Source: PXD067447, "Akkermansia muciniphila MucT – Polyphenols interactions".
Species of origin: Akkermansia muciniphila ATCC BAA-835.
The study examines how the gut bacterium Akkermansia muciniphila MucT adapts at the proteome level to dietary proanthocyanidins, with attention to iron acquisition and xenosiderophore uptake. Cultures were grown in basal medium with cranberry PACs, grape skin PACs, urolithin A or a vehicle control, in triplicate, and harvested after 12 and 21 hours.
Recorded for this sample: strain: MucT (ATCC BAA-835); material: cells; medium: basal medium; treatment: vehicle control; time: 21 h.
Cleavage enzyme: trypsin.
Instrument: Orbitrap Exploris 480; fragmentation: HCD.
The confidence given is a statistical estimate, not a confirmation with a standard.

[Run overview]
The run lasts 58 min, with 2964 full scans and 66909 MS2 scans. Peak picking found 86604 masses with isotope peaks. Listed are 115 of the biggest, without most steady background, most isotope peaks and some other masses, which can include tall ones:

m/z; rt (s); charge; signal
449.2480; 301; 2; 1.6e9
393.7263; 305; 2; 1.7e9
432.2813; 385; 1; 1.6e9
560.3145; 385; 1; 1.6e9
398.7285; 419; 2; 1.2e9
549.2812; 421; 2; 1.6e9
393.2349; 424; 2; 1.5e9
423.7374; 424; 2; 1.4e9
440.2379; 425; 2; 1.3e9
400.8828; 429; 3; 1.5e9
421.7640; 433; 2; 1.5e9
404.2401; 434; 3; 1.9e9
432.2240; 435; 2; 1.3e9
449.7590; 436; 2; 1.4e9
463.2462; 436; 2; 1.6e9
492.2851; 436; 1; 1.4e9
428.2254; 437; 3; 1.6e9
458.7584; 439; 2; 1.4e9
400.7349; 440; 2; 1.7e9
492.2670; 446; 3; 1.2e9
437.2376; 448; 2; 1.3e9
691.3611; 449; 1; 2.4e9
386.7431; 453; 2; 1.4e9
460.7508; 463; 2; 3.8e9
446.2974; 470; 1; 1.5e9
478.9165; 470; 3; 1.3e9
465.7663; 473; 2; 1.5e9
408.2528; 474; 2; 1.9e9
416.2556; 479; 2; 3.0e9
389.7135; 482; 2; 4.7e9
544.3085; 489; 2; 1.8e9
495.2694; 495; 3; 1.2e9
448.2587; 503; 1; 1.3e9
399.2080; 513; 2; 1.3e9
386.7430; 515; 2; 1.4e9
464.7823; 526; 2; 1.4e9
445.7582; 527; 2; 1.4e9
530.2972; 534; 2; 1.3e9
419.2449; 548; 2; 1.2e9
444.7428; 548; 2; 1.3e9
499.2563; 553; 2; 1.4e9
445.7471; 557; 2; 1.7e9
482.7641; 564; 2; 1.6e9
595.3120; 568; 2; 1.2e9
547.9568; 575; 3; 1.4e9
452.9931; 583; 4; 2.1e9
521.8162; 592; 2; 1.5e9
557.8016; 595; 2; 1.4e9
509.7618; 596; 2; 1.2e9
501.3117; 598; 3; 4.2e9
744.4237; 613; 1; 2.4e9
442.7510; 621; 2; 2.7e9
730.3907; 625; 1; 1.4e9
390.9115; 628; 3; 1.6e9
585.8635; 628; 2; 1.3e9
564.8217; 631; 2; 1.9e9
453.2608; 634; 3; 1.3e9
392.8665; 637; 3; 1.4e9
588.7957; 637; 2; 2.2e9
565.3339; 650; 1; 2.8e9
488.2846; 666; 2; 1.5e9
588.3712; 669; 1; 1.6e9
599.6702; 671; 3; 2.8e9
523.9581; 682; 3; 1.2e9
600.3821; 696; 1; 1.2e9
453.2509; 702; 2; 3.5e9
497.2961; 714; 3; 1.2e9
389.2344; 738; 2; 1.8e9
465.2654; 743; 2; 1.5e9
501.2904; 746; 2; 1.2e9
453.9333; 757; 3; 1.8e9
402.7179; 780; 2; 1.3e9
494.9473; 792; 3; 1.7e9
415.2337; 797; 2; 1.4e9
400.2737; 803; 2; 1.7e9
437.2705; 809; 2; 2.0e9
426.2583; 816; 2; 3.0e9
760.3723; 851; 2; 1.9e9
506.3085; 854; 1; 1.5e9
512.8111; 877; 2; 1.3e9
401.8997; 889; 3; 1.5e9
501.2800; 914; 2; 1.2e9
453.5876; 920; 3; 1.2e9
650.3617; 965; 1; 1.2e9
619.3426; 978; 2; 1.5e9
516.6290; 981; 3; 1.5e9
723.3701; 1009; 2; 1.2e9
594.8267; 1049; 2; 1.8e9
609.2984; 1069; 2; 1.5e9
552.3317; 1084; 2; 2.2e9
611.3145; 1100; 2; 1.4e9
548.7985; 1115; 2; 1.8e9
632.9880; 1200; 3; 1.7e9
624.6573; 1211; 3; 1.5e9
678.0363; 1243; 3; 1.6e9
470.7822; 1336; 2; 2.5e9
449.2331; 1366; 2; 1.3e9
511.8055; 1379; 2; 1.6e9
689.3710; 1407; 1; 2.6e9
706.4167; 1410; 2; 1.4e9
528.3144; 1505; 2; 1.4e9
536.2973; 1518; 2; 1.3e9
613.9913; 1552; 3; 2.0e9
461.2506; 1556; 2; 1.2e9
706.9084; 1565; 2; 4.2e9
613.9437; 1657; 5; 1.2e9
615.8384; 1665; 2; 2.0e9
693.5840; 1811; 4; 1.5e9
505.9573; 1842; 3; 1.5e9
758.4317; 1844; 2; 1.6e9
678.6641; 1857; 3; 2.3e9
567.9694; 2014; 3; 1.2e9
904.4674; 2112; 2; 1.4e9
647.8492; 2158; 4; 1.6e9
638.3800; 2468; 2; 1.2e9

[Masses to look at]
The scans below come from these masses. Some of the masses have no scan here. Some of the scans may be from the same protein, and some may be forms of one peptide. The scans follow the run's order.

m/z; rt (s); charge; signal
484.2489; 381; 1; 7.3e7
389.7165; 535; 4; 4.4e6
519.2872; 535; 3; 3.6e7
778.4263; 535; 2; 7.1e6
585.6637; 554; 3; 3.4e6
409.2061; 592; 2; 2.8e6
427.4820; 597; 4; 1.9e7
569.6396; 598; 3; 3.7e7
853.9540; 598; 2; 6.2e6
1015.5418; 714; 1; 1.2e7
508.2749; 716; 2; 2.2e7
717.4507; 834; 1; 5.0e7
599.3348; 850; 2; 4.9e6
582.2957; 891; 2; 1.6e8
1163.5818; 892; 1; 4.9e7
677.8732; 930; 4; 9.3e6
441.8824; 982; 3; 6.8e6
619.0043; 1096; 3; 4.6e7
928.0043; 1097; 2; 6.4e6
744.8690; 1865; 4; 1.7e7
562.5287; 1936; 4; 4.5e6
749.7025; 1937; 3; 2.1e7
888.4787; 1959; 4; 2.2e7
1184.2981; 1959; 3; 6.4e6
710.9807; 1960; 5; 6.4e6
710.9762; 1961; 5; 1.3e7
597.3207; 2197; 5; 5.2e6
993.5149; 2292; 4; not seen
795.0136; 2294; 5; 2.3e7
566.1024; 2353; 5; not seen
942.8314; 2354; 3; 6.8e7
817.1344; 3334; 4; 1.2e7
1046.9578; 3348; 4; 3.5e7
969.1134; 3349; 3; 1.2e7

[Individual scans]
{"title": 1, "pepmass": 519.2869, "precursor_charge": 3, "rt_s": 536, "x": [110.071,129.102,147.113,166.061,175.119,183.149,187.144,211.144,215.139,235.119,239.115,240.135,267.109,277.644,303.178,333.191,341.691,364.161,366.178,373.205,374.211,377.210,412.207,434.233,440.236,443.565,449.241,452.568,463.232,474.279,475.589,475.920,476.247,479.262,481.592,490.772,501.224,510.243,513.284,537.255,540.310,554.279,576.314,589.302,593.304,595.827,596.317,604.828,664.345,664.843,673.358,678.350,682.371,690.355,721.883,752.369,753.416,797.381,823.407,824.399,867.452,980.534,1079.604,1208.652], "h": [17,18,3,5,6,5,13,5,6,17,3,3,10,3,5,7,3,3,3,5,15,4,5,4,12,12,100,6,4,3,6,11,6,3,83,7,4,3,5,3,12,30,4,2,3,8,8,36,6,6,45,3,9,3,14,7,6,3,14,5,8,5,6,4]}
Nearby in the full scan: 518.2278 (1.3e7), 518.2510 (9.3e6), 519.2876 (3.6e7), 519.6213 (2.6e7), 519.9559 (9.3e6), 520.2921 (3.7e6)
Peak annotations: 110.071 imm. H; 175.119 y1+; 183.149 a2+; 211.144 b2+; 235.119 internal PH; 239.115 internal HE-CO; 267.109 internal HE; 277.644 y4++; 303.178 y2+; 341.691 y5++; 364.161 internal PHE; 366.178 internal HEV; 377.210 y6++; 434.233 y7++; 440.236 y3+; 449.241 y11+++; 463.232 internal PHEV; 479.262 internal HEVL; 481.592 y12+++; 490.772 y8++; 513.284 precursor-H2O+++; 537.255 y4-NH3+; 540.310 y9++; 554.279 y4+; 576.314 b5+; 595.827 y10-H2O++; 596.317 y10-NH3++; 604.828 y10++; 664.345 y11-H2O++; 664.843 y11-NH3++; 673.358 y11++; 682.371 y5+; 690.355 internal PHEVLN; 721.883 y12++; 753.416 y6+; 867.452 y7+; 980.534 y8+; 1079.604 y9+; 1208.652 y10+
Putative peptide: IPHEVLNAKNHQR
Assignment confidence: high, 99%
From: Protein translocase subunit SecA (secA, B2UPV6)

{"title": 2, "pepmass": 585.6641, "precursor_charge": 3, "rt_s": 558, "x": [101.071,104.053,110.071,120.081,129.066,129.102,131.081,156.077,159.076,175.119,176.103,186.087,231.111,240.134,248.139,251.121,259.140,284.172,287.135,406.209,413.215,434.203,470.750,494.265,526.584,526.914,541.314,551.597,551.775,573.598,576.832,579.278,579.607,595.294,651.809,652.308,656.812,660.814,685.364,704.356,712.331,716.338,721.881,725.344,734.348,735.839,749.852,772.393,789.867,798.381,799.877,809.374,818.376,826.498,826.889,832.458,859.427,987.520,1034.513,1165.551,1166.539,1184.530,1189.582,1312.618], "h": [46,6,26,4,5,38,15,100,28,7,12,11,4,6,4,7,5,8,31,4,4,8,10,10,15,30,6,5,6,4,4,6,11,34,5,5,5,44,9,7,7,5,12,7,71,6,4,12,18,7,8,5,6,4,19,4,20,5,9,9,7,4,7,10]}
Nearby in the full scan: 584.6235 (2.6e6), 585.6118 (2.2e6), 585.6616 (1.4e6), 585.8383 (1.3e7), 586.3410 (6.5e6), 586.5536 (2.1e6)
Peak annotations: 101.071 imm. Q; 110.071 imm. H; 175.119 y1+; 721.881 y12++
Putative peptide: AKIPHEVLNAKNHQR
Assignment confidence: low, 60%
From: Protein translocase subunit SecA (secA, B2UPV6), if the peptide is right

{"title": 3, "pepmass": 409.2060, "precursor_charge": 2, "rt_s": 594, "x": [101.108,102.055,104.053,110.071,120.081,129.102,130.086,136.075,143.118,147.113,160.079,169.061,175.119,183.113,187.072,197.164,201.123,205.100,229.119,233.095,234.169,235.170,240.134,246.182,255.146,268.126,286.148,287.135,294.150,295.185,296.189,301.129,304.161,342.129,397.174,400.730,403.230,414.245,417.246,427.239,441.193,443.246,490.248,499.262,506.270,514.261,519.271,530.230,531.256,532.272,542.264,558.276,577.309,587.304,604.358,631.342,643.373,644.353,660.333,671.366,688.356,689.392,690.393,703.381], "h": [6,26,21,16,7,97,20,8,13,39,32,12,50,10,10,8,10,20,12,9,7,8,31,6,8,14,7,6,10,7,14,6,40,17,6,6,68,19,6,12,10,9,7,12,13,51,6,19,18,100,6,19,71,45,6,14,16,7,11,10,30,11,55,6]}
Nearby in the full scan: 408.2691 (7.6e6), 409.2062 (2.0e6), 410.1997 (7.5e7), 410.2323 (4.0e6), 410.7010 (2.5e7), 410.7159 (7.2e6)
Peak annotations: 102.055 a1+; 169.061 b2-H2O+; 175.119 y1+; 187.072 b2+; 268.126 b3-H2O+; 286.148 y2-H2O+; 287.135 y2-NH3+; 304.161 y2+; 397.174 b4-H2O+; 403.230 y3+; 514.261 y4-H2O+; 532.272 y4+; 631.342 y5+; 688.356 y6+
Putative peptide: EGVEVER
Assignment confidence: high, 99%
From: Protein translocase subunit SecA (secA, B2UPV6)

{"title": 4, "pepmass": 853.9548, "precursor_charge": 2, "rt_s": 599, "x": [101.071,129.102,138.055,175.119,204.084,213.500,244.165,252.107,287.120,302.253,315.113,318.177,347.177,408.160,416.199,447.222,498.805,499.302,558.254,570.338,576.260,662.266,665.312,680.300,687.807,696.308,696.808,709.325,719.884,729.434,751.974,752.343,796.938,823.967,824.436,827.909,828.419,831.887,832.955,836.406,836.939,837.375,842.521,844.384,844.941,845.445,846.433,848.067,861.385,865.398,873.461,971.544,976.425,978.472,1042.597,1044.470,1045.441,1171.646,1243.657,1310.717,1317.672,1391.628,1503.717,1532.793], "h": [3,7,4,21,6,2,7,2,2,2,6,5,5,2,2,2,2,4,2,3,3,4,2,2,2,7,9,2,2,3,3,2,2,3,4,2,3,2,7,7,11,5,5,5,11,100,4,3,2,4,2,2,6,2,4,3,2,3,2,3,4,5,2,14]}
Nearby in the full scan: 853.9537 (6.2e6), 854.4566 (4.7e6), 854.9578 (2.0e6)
Peak annotations: 101.071 imm. Q; 175.119 y1+; 252.107 b2+; 665.312 b5+; 719.884 y13-NH3++; 729.434 y7+; 796.938 y14++; 842.521 y8+; 844.941 precursor-H2O++; 845.445 precursor-NH3++; 865.398 b7+; 971.544 y9+; 978.472 b8+; 1042.597 y10+; 1171.646 y11+; 1310.717 y12-NH3+; 1532.793 b14+
Putative peptide: NHQREAEIVAQAGKR
Assignment confidence: high, 99%
From: Protein translocase subunit SecA (secA, B2UPV6)

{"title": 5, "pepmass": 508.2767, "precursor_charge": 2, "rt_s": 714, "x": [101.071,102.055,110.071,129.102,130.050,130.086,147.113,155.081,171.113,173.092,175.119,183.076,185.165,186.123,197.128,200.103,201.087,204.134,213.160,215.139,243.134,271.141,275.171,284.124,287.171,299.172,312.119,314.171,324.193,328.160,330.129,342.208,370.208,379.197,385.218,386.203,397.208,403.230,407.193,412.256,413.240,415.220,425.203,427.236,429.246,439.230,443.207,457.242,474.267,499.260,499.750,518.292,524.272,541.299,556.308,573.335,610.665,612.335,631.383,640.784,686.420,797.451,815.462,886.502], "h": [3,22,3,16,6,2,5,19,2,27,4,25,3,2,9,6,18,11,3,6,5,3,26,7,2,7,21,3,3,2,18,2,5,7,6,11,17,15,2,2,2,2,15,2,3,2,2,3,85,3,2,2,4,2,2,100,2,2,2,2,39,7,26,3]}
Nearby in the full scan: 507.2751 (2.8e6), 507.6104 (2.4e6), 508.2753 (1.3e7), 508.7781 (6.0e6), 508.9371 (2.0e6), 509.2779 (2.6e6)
Peak annotations: 101.071 imm. Q; 102.055 a1+; 129.102 y1-H2O+; 130.086 y1-NH3+; 147.113 y1+; 171.113 internal VA; 173.092 a2+; 183.076 b2-H2O+; 185.165 internal IV-CO; 186.123 y2-H2O+; 200.103 internal AQ; 201.087 b2+; 204.134 y2+; 213.160 internal IV; 215.139 internal EI-CO; 243.134 internal EI; 271.141 internal AQA; 275.171 y3+; 287.171 y6++; 299.172 internal VAQ; 312.119 b3-H2O+; 314.171 internal AEI; 328.160 internal AQAG; 330.129 b3+; 370.208 internal VAQA; 385.218 y4-H2O+; 386.203 y4-NH3+; 403.230 y4+; 412.256 internal IVAQ; 413.240 internal AEIV; 425.203 b4-H2O+; 457.242 y5-NH3+; 474.267 y5+; 524.272 b5-H2O+; 556.308 y6-NH3+; 573.335 y6+; 686.420 y7+; 797.451 y8-H2O+; 815.462 y8+; 886.502 y9+
Putative peptide: EAEIVAQAGK
Assignment confidence: high, 99%
From: Protein translocase subunit SecA (secA, B2UPV6)

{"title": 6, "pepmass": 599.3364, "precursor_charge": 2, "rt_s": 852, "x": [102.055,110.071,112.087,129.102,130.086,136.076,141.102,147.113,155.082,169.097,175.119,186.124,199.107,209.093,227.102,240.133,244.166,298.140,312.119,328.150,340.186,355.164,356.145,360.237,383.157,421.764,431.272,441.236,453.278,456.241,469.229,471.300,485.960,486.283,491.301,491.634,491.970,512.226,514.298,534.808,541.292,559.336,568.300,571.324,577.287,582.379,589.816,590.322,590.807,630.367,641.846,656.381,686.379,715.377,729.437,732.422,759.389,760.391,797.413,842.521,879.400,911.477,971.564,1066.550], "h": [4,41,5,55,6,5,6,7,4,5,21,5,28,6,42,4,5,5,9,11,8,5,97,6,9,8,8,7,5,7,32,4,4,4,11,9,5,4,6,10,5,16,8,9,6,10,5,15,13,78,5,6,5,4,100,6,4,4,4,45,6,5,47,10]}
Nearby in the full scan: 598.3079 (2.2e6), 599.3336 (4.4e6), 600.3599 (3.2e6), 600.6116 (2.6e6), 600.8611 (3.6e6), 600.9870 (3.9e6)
Against scan 4, this peptide measures about 509.24 Da lighter. The peaks in common include that scan's y1+, y7+, y8+ and y9+. Moved by the same mass: that scan's b8+ to 469.229 (b4+ here).
Peak annotations: 102.055 imm. E; 112.087 imm. R-NH3; 175.119 y1+; 186.124 internal GK; 199.107 a2+; 209.093 b2-H2O+; 227.102 b2+; 328.150 a3+; 356.145 b3+; 360.237 y3+; 421.764 y8++; 431.272 y4+; 441.236 a4+; 469.229 b4+; 486.283 y9++; 559.336 y5+; 568.300 b5+; 590.322 precursor-H2O++; 630.367 y6+; 729.437 y7+; 842.521 y8+; 971.564 y9+
Putative peptide: (+26)-EAEIVAQAGKR
Assignment confidence: medium, 80%
From: Protein translocase subunit SecA (secA, B2UPV6), if the peptide is right

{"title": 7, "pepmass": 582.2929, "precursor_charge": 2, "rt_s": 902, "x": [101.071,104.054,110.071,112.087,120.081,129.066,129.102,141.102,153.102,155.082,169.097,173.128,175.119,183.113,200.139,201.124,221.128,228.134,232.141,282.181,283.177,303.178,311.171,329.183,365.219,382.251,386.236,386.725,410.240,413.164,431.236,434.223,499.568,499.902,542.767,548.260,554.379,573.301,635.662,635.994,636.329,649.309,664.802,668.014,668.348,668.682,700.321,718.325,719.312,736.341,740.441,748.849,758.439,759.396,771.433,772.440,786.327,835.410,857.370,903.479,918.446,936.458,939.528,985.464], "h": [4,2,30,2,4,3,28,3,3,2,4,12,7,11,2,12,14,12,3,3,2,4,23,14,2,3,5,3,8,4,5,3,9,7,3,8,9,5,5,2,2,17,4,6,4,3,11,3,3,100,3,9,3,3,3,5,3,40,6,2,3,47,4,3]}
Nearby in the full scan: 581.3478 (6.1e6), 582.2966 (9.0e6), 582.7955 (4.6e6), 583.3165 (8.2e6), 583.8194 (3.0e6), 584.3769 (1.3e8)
Peak annotations: 101.071 a2+; 104.054 imm. M; 112.087 imm. R-NH3; 129.066 b2+; 173.128 internal VT-CO; 175.119 y1+; 183.113 internal VT-H2O; 200.139 a3+; 201.124 internal VT; 228.134 b3+; 232.141 y2+; 303.178 y3+; 311.171 b4-H2O+; 329.183 b4+; 410.240 b5-H2O+; 548.260 y5+; 649.309 y6+; 718.325 y7-H2O+; 719.312 y7-NH3+; 736.341 y7+; 835.410 y8+; 918.446 y9-H2O+; 936.458 y9+
Putative peptide: GAVTVSTNMAGR
Assignment confidence: fairly high, 90%
From: Protein translocase subunit SecA (secA, B2UPV6)
Another precursor seems to contribute: TFPAEDVKACHDAGQR (3+, m/z 582.27): 431.236 y4+; 786.327 y7+; 857.370 y8+; 985.464 y9+

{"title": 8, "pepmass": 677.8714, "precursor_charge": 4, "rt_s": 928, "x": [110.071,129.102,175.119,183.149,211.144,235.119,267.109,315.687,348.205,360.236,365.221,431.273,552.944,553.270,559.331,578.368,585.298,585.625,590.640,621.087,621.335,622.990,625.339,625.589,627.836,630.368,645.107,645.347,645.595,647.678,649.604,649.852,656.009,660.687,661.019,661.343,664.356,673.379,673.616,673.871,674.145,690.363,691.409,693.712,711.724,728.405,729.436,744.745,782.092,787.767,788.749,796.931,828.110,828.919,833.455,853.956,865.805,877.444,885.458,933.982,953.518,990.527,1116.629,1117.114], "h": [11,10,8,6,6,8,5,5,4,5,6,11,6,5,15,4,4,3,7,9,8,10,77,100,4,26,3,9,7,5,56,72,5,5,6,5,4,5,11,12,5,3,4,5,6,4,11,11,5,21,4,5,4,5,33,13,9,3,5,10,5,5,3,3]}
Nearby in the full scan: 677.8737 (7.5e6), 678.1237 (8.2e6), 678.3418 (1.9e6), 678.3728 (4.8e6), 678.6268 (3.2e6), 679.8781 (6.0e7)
Compared with scan 4, the neutral mass is about 1001.56 Da heavier. Shared peaks include that scan's y1+, y7+ and y14++.
Peak annotations: 110.071 imm. H; 175.119 y1+; 183.149 a2+; 211.144 b2+; 315.687 y6++; 348.205 b3+; 360.236 y3+; 365.221 y7++; 431.273 y4+; 559.331 y5+; 622.990 b16+++; 625.339 y22++++; 625.589 y22++++ M+1; 630.368 y6+; 649.604 y23++++; 649.852 y23++++ M+1; 660.687 b17+++; 661.019 b17+++ M+1; 673.379 precursor-H2O++++; 673.616 precursor-NH3++++; 673.871 precursor-NH3++++ M+1; 693.712 b18+++; 711.724 y19+++; 728.405 y13++; 729.436 y7+; 744.745 y20+++; 787.767 y21+++; 796.931 y14++; 833.455 y22+++; 853.956 y15++; 865.805 y23+++; 933.982 b16++; 953.518 y17++; 990.527 b17++; 1116.629 b10+
Putative peptide: IPHEVLNAKNHQREAEIVAQAGKR
Assignment confidence: high, 99%
From: Protein translocase subunit SecA (secA, B2UPV6)

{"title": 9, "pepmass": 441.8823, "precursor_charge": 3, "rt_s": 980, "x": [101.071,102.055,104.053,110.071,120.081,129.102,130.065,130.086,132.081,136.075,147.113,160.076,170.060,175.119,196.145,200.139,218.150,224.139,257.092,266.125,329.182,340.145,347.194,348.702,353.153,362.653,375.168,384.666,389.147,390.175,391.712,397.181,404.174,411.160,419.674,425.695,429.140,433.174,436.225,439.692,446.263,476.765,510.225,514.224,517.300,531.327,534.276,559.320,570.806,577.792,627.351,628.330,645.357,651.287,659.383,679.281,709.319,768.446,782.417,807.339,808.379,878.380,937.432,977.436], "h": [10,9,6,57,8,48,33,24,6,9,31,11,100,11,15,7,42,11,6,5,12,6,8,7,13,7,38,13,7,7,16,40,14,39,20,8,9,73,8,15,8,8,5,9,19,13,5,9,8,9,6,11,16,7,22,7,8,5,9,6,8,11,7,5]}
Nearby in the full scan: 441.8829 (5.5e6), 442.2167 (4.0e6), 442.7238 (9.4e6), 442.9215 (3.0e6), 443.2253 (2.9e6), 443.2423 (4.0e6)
Peak annotations: none
Putative peptide: unassigned

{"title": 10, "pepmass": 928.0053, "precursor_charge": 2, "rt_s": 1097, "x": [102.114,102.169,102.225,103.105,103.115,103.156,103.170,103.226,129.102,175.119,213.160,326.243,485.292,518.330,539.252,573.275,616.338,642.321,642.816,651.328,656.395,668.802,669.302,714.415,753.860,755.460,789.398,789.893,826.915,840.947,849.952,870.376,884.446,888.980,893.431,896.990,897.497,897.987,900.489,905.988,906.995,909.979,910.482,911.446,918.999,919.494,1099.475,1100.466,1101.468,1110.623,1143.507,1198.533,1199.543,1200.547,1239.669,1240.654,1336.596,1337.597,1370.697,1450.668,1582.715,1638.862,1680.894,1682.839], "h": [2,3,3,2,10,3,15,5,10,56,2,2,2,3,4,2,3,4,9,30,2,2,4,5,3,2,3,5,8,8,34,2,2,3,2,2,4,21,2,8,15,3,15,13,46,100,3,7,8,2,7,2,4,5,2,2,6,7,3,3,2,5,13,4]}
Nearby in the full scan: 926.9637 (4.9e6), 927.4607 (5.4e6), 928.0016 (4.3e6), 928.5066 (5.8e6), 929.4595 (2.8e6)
Peak annotations: 175.119 y1+; 213.160 b2+; 326.243 b3+; 485.292 y4+; 616.338 y5+; 642.321 y11-H2O++; 642.816 y11-NH3++; 651.328 y11++; 840.947 b15++; 884.446 y7-NH3+; 897.497 b8+; 918.999 precursor-H2O++; 919.494 precursor-NH3++; 1110.623 b10+; 1239.669 b11+; 1370.697 b12+; 1680.894 b15+
Putative peptide: VIIIDQNTGREMPGRR
Assignment confidence: high, 99%
From: Protein translocase subunit SecA (secA, B2UPV6)

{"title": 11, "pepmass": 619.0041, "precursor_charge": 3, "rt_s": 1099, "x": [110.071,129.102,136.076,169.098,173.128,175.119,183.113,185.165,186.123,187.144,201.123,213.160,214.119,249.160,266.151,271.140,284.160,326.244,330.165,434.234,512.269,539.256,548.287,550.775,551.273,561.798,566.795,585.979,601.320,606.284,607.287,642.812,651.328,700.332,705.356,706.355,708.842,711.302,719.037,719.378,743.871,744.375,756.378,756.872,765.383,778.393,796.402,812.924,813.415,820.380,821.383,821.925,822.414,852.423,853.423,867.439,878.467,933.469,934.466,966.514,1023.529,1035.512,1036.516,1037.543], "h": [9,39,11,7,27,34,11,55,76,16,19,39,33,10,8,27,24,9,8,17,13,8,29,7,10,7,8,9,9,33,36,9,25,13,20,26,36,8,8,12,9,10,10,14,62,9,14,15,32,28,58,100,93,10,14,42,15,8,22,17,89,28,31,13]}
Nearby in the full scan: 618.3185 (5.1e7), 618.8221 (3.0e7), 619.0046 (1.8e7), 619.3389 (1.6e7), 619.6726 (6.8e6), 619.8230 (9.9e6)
The same neutral mass as scan 10, in a different charge state and at about the same time. The peaks in common include scan 10's b2+, b3+, y1+ and y11++.
Peak annotations: 175.119 y1+; 185.165 a2+; 213.160 b2+; 326.244 b3+; 548.287 y14+++; 585.979 y15+++; 642.812 y11-NH3++; 651.328 y11++; 700.332 y12-NH3++; 708.842 y12++; 756.378 y13-H2O++; 756.872 y13-NH3++; 765.383 y13++; 812.924 y14-H2O++; 813.415 y14-NH3++; 821.925 y14++; 878.467 y15++
Putative peptide: VIIIDQNTGREMPGRR
Assignment confidence: fairly high, 90%
From: Protein translocase subunit SecA (secA, B2UPV6)
Another precursor seems to contribute: VTTLDVGDATSR (2+, m/z 617.82): 201.123 b2+; 434.234 y4+; 606.284 y6+; 705.356 y7+; 820.380 y8+; 933.469 y9+

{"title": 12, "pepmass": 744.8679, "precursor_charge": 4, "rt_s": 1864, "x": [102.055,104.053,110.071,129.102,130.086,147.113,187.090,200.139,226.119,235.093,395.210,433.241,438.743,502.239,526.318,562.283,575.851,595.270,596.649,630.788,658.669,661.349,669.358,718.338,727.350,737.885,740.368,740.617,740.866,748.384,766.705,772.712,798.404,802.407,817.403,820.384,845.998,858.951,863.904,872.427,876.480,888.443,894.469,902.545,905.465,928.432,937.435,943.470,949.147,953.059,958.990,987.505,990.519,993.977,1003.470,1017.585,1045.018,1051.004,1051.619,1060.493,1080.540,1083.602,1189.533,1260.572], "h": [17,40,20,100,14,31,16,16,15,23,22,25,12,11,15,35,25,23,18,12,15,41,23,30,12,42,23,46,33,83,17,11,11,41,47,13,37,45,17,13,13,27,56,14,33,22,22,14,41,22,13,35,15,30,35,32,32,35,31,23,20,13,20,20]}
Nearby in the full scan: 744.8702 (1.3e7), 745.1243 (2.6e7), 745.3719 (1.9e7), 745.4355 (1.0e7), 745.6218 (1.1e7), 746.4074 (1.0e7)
Peak annotations: 102.055 imm. E; 104.053 imm. M; 110.071 imm. H; 129.102 y1-H2O+; 130.086 y1-NH3+; 147.113 y1+; 235.093 a2+; 433.241 y4+; 438.743 y8++; 502.239 b9++; 562.283 y5+; 595.270 b11++; 596.649 y16+++; 630.788 b12++; 658.669 y18+++; 661.349 y6+; 669.358 y12++; 718.338 b6+; 737.885 y13++; 740.368 precursor-H2O++++; 740.617 precursor-NH3++++; 740.866 precursor-NH3++++ M+1; 748.384 y7+; 772.712 b21+++; 802.407 y14++; 817.403 b7+; 820.384 b15++; 858.951 y15++; 863.904 b16++; 876.480 y8+; 888.443 b8+; 894.469 y16++; 905.465 y25+++; 928.432 b17-H2O++; 937.435 b17++; 949.147 y26+++; 958.990 y17++; 987.505 y18++; 990.519 y9+; 993.977 b18++; 1003.470 b9+; 1045.018 y19++; 1051.004 b19++; 1060.493 b10+; 1080.540 y20++; 1189.533 b11+; 1260.572 b12+
Putative peptide: MMERLGVADGEALEHSFLNKSVESAQK
Assignment confidence: high, 99%
From: Protein translocase subunit SecA (secA, B2UPV6)

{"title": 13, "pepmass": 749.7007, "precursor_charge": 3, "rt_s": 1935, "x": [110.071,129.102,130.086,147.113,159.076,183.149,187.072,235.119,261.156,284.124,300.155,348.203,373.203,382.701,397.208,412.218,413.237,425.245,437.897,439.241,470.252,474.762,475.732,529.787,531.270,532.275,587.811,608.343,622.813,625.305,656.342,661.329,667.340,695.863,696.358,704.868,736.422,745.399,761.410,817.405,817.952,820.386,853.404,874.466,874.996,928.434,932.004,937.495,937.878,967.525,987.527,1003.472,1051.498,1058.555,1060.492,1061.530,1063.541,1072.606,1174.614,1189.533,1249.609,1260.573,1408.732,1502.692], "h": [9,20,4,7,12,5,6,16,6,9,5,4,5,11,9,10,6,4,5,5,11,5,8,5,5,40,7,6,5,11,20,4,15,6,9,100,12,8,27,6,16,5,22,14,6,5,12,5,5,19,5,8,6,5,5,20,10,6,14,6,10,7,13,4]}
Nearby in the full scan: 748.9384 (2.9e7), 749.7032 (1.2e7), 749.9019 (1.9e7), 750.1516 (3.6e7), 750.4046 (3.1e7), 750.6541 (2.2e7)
Against scan 12, the neutral mass is about 729.36 Da lighter. Recurring here: that scan's b7+, b9+, b10+, b11+, b12+, b15++ and y1+. Shifted by that mass, divided by the ion's charge: that scan's y9+ to 261.156 (y2+ here), y13++ to 373.203 (y6++ here), y16++ to 529.787 (y9++ here), y18++ to 622.813 (y11++ here).
Peak annotations: 110.071 imm. H; 129.102 y1-H2O+; 130.086 y1-NH3+; 147.113 y1+; 261.156 y2+; 373.203 y6++; 529.787 y9++; 608.343 y5+; 622.813 y11++; 745.399 y6+; 817.405 b7+; 820.386 b15++; 928.434 b17-H2O++; 987.527 y8+; 1003.472 b9+; 1058.555 y9+; 1060.492 b10+; 1189.533 b11+; 1260.573 b12+; 1502.692 b14+
Putative peptide: MMERLGVADGEALEHSFLNK
Assignment confidence: high, 99%
From: Protein translocase subunit SecA (secA, B2UPV6)
Another precursor seems to contribute: DAPGEKPSAPIADLILPHLGANTREANTK (4+, m/z 749.90): 187.072 b2+; 284.124 b3+; 853.404 b9+; 1061.530 y10+; 1063.541 b11+; 1174.614 y11+; 1249.609 b13+; 1408.732 y13+

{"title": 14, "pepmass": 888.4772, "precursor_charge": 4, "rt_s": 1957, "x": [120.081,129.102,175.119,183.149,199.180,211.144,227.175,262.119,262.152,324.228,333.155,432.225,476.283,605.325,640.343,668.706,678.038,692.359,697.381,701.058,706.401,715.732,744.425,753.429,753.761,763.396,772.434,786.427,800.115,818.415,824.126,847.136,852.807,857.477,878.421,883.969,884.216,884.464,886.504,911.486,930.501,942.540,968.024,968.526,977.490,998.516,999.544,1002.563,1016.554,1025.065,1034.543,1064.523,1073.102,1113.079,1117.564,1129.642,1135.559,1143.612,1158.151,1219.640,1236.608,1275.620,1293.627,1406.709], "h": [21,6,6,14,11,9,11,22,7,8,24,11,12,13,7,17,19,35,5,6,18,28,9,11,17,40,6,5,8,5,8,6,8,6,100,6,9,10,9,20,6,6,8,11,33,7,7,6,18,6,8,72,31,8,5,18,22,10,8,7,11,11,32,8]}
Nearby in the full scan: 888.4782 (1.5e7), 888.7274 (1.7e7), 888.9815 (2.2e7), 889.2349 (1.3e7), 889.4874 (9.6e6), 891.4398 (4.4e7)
Peak annotations: 120.081 imm. F; 175.119 y1+; 183.149 internal PI-CO; 199.180 internal IL-CO; 211.144 internal PI; 227.175 internal IL; 262.119 b2+; 262.152 y2+; 324.228 internal PIL; 333.155 b3+; 432.225 b4+; 476.283 y4+; 605.325 y5+; 640.343 b17+++; 678.038 b18+++; 692.359 y6+; 697.381 b12++; 715.732 b19+++; 753.429 b20+++; 753.761 b20+++ M+1; 763.396 y7+; 772.434 b21+++; 878.421 y8+; 883.969 precursor-H2O++++; 884.216 precursor-NH3++++; 884.464 precursor-NH3++++ M+1; 911.486 b16++; 977.490 y9+; 1016.554 b18++; 1064.523 y10+; 1073.102 b19++; 1129.642 b20++; 1135.559 y11+; 1143.612 b10+; 1158.151 b21++; 1236.608 y12+; 1275.620 y13-H2O+; 1293.627 y13+; 1406.709 y14+
Putative peptide: FNAVVNKIQELHDKGQPILIGTASVDASETLSR
Assignment confidence: high, 99%
From: Protein translocase subunit SecA (secA, B2UPV6)

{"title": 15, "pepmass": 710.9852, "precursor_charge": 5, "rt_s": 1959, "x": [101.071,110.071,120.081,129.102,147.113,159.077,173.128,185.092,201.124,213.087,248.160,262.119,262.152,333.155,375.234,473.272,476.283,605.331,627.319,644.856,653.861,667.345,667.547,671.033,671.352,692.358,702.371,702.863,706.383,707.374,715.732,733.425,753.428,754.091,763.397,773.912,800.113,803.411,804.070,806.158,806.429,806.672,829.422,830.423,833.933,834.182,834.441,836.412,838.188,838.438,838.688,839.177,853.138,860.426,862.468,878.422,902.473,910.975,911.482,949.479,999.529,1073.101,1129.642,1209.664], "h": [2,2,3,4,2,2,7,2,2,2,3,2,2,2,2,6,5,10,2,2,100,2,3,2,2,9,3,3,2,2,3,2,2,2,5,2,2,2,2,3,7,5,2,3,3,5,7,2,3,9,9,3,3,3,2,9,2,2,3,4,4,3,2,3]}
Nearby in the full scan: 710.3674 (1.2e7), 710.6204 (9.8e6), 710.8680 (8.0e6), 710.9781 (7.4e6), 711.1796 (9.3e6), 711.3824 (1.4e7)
Same neutral mass as scan 14, in a different charge state and at about the same time. The peaks in common include scan 14's b20++, b20+++, y2+, y4+, y5+, y6+, y7+ and y8+.
Peak annotations: 101.071 imm. Q; 110.071 imm. H; 120.081 imm. F; 262.119 b2+; 262.152 y2+; 333.155 b3+; 375.234 y3+; 476.283 y4+; 605.331 y5+; 627.319 b6-H2O+; 692.358 y6+; 707.374 precursor-H2O^5; 715.732 b19+++; 753.428 b20+++; 763.397 y7+; 838.438 b15-H2O++; 860.426 y8-H2O+; 878.422 y8+; 902.473 b16-H2O++; 911.482 b16++; 1073.101 b19++; 1129.642 b20++
Putative peptide: FNAVVNKIQELHDKGQPILIGTASVDASETLSR
Assignment confidence: fairly high, 90%
From: Protein translocase subunit SecA (secA, B2UPV6)

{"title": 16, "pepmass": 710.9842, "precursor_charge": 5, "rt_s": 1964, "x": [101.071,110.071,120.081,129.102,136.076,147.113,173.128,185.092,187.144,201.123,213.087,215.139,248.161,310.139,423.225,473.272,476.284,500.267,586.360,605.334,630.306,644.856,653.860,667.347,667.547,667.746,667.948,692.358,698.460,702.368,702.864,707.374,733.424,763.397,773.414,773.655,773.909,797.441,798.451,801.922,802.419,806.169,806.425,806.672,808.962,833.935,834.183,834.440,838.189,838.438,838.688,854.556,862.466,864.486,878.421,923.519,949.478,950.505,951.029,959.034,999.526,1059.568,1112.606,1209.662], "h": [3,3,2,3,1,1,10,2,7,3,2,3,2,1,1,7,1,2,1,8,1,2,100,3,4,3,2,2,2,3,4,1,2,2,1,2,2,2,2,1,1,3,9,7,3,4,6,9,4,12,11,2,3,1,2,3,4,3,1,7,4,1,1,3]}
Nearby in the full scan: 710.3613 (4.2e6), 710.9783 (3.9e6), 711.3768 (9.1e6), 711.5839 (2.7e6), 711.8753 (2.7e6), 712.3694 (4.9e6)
Same neutral mass as scan 14, at another charge and at about the same time. The peaks in common include that scan's y4+, y5+, y6+, y7+ and y8+.
Peak annotations: 101.071 imm. Q; 110.071 imm. H; 120.081 imm. F; 476.284 y4+; 605.334 y5+; 692.358 y6+; 707.374 precursor-H2O^5; 763.397 y7+; 838.438 b15-H2O++; 878.421 y8+; 1059.568 b30+++
Putative peptide: FNAVVNKIQELHDKGQPILIGTASVDASETLSR
Assignment confidence: low, 60%
From: Protein translocase subunit SecA (secA, B2UPV6), if the peptide is right

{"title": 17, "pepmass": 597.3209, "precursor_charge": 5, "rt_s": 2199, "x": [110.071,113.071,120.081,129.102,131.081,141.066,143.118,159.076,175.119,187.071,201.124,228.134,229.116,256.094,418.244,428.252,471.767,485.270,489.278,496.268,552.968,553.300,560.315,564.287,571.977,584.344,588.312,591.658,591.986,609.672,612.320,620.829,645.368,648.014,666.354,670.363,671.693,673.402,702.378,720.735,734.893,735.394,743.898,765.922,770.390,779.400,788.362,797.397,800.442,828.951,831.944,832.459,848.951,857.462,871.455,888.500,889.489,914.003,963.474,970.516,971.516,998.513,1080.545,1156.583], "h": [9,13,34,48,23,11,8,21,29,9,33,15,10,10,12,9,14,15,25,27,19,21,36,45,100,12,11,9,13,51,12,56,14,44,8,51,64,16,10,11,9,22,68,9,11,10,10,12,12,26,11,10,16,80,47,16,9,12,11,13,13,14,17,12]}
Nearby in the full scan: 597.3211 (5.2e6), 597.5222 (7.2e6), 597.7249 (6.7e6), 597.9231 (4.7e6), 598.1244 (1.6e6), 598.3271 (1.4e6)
Peak annotations: 110.071 imm. H; 120.081 imm. F; 131.081 a2+; 141.066 b2-H2O+; 159.076 b2+; 175.119 y1+; 187.071 internal GE; 201.124 internal DI-CO; 228.134 internal GVA; 229.116 internal DI; 256.094 b3-H2O+; 428.252 internal KLGE; 496.268 y12+++; 552.968 y14+++; 553.300 y14+++ M+1; 564.287 y9++; 571.977 y15+++; 609.672 y16+++; 612.320 y10-NH3++; 620.829 y10++; 648.014 y17+++; 670.363 y11++; 671.693 y18+++; 734.893 y12-H2O++; 743.898 y12++; 797.397 b8-NH3+; 800.442 y13++; 828.951 y14++; 848.951 y15-NH3++; 857.462 y15++; 871.455 b9+; 914.003 y16++; 970.516 b10+; 971.516 y17++; 998.513 y18-NH3++; 1156.583 b12+
Putative peptide: GTDIKLGEGVADLGGLFVLGTERHESRR
Assignment confidence: high, 99%
From: Protein translocase subunit SecA (secA, B2UPV6)

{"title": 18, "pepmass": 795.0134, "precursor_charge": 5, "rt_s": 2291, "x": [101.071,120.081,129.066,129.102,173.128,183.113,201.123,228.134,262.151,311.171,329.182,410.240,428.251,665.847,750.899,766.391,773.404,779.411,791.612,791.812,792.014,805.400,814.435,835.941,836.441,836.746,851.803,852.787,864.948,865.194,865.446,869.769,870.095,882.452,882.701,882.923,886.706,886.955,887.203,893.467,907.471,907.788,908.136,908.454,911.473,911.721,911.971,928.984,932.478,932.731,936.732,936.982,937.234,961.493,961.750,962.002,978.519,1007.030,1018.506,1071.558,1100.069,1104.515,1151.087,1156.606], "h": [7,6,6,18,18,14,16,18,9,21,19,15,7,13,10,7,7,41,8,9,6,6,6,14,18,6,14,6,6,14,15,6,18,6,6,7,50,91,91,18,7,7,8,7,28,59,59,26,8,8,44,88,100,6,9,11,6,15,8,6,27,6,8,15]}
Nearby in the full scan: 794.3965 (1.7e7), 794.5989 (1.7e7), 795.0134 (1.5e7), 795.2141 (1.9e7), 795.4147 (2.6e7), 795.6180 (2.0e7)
Against scan 7, the neutral mass is about 2807.46 Da heavier. The peaks in common include that scan's b2+, b3+ and b4+.
Peak annotations: 101.071 a2+; 120.081 imm. F; 129.066 b2+; 228.134 b3+; 262.151 y2+; 311.171 b4-H2O+; 329.182 b4+; 410.240 b5-H2O+; 428.251 b5+; 665.847 y11++; 750.899 y13++; 779.411 y14++; 791.612 precursor-NH3^5; 791.812 precursor-NH3^5 M+1; 792.014 precursor-NH3^5 M+2; 851.803 y24+++; 893.467 y16++; 928.984 y17++; 978.519 y18++; 1007.030 y19++; 1071.558 y20++; 1100.069 y21++; 1151.087 b24++; 1156.606 y22++
Putative peptide: GAVTVSTNMAGRGTDIKLGEGVADLGGLFVLGTERHESR
Assignment confidence: fairly high, 90%
From: Protein translocase subunit SecA (secA, B2UPV6)

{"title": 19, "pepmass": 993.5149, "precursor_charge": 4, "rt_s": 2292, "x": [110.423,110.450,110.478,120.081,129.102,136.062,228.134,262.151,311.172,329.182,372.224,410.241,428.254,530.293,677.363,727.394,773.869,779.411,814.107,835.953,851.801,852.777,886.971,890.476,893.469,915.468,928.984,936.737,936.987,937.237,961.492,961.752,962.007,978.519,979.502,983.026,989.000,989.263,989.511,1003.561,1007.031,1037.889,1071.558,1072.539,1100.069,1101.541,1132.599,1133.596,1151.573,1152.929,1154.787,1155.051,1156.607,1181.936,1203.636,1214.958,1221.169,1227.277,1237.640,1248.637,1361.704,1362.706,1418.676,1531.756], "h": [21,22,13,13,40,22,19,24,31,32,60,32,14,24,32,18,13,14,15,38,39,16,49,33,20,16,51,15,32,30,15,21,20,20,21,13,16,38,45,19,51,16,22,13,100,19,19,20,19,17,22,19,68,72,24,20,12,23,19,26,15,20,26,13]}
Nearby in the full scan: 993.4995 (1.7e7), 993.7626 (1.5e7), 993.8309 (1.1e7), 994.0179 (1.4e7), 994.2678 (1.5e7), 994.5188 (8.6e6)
The same neutral mass as scan 18, at another charge and at about the same time. The peaks in common include that scan's y16++, y17++, y18++, y19++, y20++, y21++, y22++ and y24+++.
Peak annotations: 120.081 imm. F; 228.134 b3+; 262.151 y2+; 311.172 b4-H2O+; 329.182 b4+; 410.241 b5-H2O+; 428.254 b5+; 779.411 y14++; 814.107 y23+++; 835.953 y15++; 851.801 y24+++; 886.971 b18++; 893.469 y16++; 915.468 b19++; 928.984 y17++; 936.737 y36++++; 936.987 y36++++ M+1; 937.237 y36++++ M+2; 978.519 y18++; 989.000 precursor-H2O++++; 989.263 precursor-NH3++++; 989.511 precursor-NH3++++ M+1; 1007.031 y19++; 1071.558 y20++; 1100.069 y21++; 1152.929 y33+++; 1156.607 y22++; 1181.936 y34+++; 1214.958 y35+++; 1248.637 y36+++; 1418.676 b15+; 1531.756 b16+
Putative peptide: GAVTVSTNMAGRGTDIKLGEGVADLGGLFVLGTERHESR
Assignment confidence: fairly high, 90%
From: Protein translocase subunit SecA (secA, B2UPV6)

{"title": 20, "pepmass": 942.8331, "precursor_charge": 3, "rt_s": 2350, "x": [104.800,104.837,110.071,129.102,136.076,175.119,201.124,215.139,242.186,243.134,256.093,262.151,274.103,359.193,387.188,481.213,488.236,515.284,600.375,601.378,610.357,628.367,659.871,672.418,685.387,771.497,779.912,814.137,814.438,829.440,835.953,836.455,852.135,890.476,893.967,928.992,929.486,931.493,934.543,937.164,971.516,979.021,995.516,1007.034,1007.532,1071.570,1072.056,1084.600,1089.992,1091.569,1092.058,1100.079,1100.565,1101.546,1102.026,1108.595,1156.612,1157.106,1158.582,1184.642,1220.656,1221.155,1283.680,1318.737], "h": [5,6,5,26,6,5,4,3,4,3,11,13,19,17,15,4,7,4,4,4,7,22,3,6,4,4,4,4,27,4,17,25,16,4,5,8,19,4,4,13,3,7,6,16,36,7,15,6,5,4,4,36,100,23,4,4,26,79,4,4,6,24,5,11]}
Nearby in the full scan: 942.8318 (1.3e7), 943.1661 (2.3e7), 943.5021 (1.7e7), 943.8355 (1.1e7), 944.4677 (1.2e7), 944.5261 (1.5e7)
Against scan 17, this peptide measures about 156.09 Da lighter. The peaks in common include that scan's y1+. Moved by the same mass, divided by the ion's charge: scan 17's b10+ to 814.438 (b8+ here), y16++ to 835.953 (y15++ here).
Peak annotations: 110.071 imm. H; 175.119 y1+; 256.093 b3-H2O+; 262.151 y2+; 274.103 b3+; 359.193 a4+; 387.188 b4+; 515.284 b5+; 600.375 a6+; 610.357 b6-H2O+; 628.367 b6+; 685.387 b7+; 814.438 b8+; 835.953 y15++; 836.455 y15++ M+1; 928.992 y17++; 937.164 precursor-NH3+++; 1007.034 y19++; 1007.532 b21++; 1071.570 y20++; 1072.056 b22++; 1100.079 y21++; 1156.612 y22++; 1220.656 y23++
Putative peptide: GTDIKLGEGVADLGGLFVLGTERHESR
Assignment confidence: fairly high, 90%
From: Protein translocase subunit SecA (secA, B2UPV6)

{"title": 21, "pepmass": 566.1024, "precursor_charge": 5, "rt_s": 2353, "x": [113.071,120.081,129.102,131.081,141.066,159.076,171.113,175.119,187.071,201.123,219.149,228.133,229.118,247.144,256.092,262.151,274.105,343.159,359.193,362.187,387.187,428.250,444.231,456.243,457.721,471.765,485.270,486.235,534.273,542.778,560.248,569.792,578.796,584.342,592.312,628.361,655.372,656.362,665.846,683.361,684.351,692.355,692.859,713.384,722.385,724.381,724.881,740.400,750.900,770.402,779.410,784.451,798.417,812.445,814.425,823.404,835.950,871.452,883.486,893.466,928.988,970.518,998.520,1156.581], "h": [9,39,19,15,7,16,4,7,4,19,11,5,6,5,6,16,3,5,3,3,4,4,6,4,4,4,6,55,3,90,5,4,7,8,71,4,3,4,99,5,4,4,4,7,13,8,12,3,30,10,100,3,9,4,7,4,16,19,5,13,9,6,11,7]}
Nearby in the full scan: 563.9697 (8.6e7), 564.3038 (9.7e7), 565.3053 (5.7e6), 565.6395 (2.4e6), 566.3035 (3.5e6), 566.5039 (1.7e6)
The same neutral mass as scan 20, at another charge and at about the same time. Shared peaks include that scan's b3+, b4+, b6+, b8+, y1+, y2+, y15++ and y17++.
Peak annotations: 120.081 imm. F; 131.081 a2+; 141.066 b2-H2O+; 159.076 b2+; 171.113 internal LG; 175.119 y1+; 187.071 internal GE; 201.123 internal DI-CO; 219.149 internal FV-CO; 228.133 internal GVA; 229.118 internal DI; 247.144 internal FV; 256.092 b3-H2O+; 262.151 y2+; 274.105 b3+; 343.159 internal GEGV; 359.193 a4+; 362.187 y9+++; 387.187 b4+; 428.250 internal KLGE; 444.231 y11+++; 457.721 y7++; 486.235 y8++; 542.778 y9++; 569.792 b12-H2O++; 578.796 b12++; 592.312 y10++; 628.361 b6+; 665.846 y11++; 683.361 b15-H2O++; 684.351 y5+; 692.355 b15++; 692.859 b15++ M+1; 713.384 y12-H2O++; 722.385 y12++; 750.900 y13++; 770.402 y14-H2O++; 779.410 y14++; 814.425 b8+; 835.950 y15++; 871.452 b9+; 893.466 y16++; 928.988 y17++; 970.518 b10+; 998.520 y19-NH3++; 1156.581 b12+
Putative peptide: GTDIKLGEGVADLGGLFVLGTERHESR
Assignment confidence: high, 99%
From: Protein translocase subunit SecA (secA, B2UPV6)

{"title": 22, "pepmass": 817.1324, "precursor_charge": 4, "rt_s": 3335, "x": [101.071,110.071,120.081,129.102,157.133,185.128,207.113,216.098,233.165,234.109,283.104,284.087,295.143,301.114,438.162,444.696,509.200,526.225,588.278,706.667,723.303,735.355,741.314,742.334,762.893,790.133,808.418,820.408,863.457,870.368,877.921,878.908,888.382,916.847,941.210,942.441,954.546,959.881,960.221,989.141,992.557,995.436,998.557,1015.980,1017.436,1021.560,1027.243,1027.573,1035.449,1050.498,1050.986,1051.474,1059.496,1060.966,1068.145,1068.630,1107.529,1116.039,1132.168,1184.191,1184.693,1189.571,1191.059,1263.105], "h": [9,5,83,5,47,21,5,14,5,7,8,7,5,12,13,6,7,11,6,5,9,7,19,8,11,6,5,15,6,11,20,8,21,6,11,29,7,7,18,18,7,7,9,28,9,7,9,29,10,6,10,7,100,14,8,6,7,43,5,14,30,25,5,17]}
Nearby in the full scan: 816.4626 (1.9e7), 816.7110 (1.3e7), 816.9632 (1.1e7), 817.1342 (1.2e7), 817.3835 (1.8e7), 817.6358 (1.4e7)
Peak annotations: 101.071 a1+; 120.081 imm. F; 129.102 y1-H2O+; 216.098 internal SQ; 283.104 b3-H2O+; 284.087 b3-NH3+; 295.143 internal FF; 301.114 b3+; 438.162 b5-NH3+; 509.200 b6-NH3+; 526.225 b6+; 588.278 internal PGASQF; 706.667 y18+++; 723.303 b8-H2O+; 741.314 b8+; 762.893 y13++; 820.408 y14++; 863.457 y8+; 870.368 b9-H2O+; 877.921 y15++; 888.382 b9+; 942.441 y16++; 989.141 y26+++; 1015.980 y17++; 1017.436 b10-H2O+; 1035.449 b10+; 1050.498 y18-H2O++; 1050.986 y18-NH3++; 1059.496 y18++; 1107.529 y10-NH3+; 1116.039 y19++; 1189.571 y20++; 1263.105 y21++
Putative peptide: QGDPGASQFFISFEDDLMRNFGAAERMTK
Assignment confidence: fairly high, 90%
From: Protein translocase subunit SecA (secA, B2UPV6)

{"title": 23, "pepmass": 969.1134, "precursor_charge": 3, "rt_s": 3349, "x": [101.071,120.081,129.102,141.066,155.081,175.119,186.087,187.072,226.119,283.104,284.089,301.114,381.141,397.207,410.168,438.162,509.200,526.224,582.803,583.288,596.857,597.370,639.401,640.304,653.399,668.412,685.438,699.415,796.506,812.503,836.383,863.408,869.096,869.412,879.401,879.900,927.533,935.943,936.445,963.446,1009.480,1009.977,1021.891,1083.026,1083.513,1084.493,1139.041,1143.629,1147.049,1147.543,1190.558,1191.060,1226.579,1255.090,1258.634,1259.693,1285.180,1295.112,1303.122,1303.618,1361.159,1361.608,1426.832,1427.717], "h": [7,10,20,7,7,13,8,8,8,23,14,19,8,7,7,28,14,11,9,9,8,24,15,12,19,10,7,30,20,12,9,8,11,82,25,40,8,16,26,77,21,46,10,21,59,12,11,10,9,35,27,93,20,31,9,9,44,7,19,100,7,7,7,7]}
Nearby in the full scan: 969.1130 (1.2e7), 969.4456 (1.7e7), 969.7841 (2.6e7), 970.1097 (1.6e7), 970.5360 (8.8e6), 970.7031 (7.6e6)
Against scan 22, this peptide measures about 360.18 Da lighter. Shared peaks include scan 22's b3+ and b6+. Moved by the same mass, divided by the ion's charge: scan 22's y13++ to 582.803 (y10++ here), y18++ to 879.401 (y15++ here), y19++ to 935.943 (y16++ here), y20++ to 1009.480 (y17++ here), y21++ to 1083.026 (y18++ here).
Peak annotations: 101.071 a1+; 120.081 imm. F; 175.119 y1+; 186.087 b2+; 226.119 internal PGA; 283.104 b3-H2O+; 284.089 b3-NH3+; 301.114 b3+; 381.141 b4-NH3+; 438.162 b5-NH3+; 509.200 b6-NH3+; 526.224 b6+; 582.803 y10++; 879.401 y15++; 879.900 y15++ M+1; 935.943 y16++; 936.445 y16++ M+1; 963.446 precursor-NH3+++; 1009.480 y17++; 1009.977 y17++ M+1; 1083.026 y18++; 1147.049 y19++; 1190.558 y20++; 1303.122 y23++
Putative peptide: QGDPGASQFFISFEDDLMRNFGAAER
Assignment confidence: fairly high, 90%
From: Protein translocase subunit SecA (secA, B2UPV6)

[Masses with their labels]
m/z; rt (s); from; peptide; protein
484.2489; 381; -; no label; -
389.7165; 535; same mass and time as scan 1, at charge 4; IPHEVLNAKNHQR; secA
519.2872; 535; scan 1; IPHEVLNAKNHQR; secA
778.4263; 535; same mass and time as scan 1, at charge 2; IPHEVLNAKNHQR; secA
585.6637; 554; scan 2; AKIPHEVLNAKNHQR (uncertain); secA, if the peptide is right
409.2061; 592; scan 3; EGVEVER; secA
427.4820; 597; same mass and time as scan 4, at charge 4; NHQREAEIVAQAGKR; secA
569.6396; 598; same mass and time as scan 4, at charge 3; NHQREAEIVAQAGKR; secA
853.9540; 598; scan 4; NHQREAEIVAQAGKR; secA
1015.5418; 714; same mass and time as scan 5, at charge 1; EAEIVAQAGK; secA
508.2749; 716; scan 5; EAEIVAQAGK; secA
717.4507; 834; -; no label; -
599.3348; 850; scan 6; (+26)-EAEIVAQAGKR (uncertain); secA, if the peptide is right
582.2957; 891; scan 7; GAVTVSTNMAGR; secA
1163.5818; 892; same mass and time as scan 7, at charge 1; GAVTVSTNMAGR; secA
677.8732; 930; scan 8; IPHEVLNAKNHQREAEIVAQAGKR; secA
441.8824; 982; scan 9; no label; -
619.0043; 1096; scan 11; VIIIDQNTGREMPGRR; secA
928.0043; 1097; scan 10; VIIIDQNTGREMPGRR; secA
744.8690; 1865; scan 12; MMERLGVADGEALEHSFLNKSVESAQK; secA
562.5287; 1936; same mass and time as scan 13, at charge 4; MMERLGVADGEALEHSFLNK; secA
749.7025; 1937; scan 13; MMERLGVADGEALEHSFLNK; secA
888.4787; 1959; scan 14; FNAVVNKIQELHDKGQPILIGTASVDASETLSR; secA
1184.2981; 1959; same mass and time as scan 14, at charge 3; FNAVVNKIQELHDKGQPILIGTASVDASETLSR; secA
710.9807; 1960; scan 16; FNAVVNKIQELHDKGQPILIGTASVDASETLSR (uncertain); secA, if the peptide is right
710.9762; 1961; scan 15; FNAVVNKIQELHDKGQPILIGTASVDASETLSR; secA
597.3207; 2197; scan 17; GTDIKLGEGVADLGGLFVLGTERHESRR; secA
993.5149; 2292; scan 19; GAVTVSTNMAGRGTDIKLGEGVADLGGLFVLGTERHESR; secA
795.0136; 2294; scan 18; GAVTVSTNMAGRGTDIKLGEGVADLGGLFVLGTERHESR; secA
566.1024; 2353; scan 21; GTDIKLGEGVADLGGLFVLGTERHESR; secA
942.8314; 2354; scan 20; GTDIKLGEGVADLGGLFVLGTERHESR; secA
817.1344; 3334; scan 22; QGDPGASQFFISFEDDLMRNFGAAERMTK; secA
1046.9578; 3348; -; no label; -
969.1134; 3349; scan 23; QGDPGASQFFISFEDDLMRNFGAAER; secA

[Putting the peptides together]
- Scans 1, 3, 4, 5, 7, 8, 10, 11, 12, 13, 14, 15, 17, 18, 19, 20, 21, 22 and 23: 15 peptides of Protein translocase subunit SecA (secA, B2UPV6). These scans cover residues 506-521, 534-540, 608-640, 647-710 and 722-777 of its 1117 residues. Scans 2, 6 and 16 may belong here too.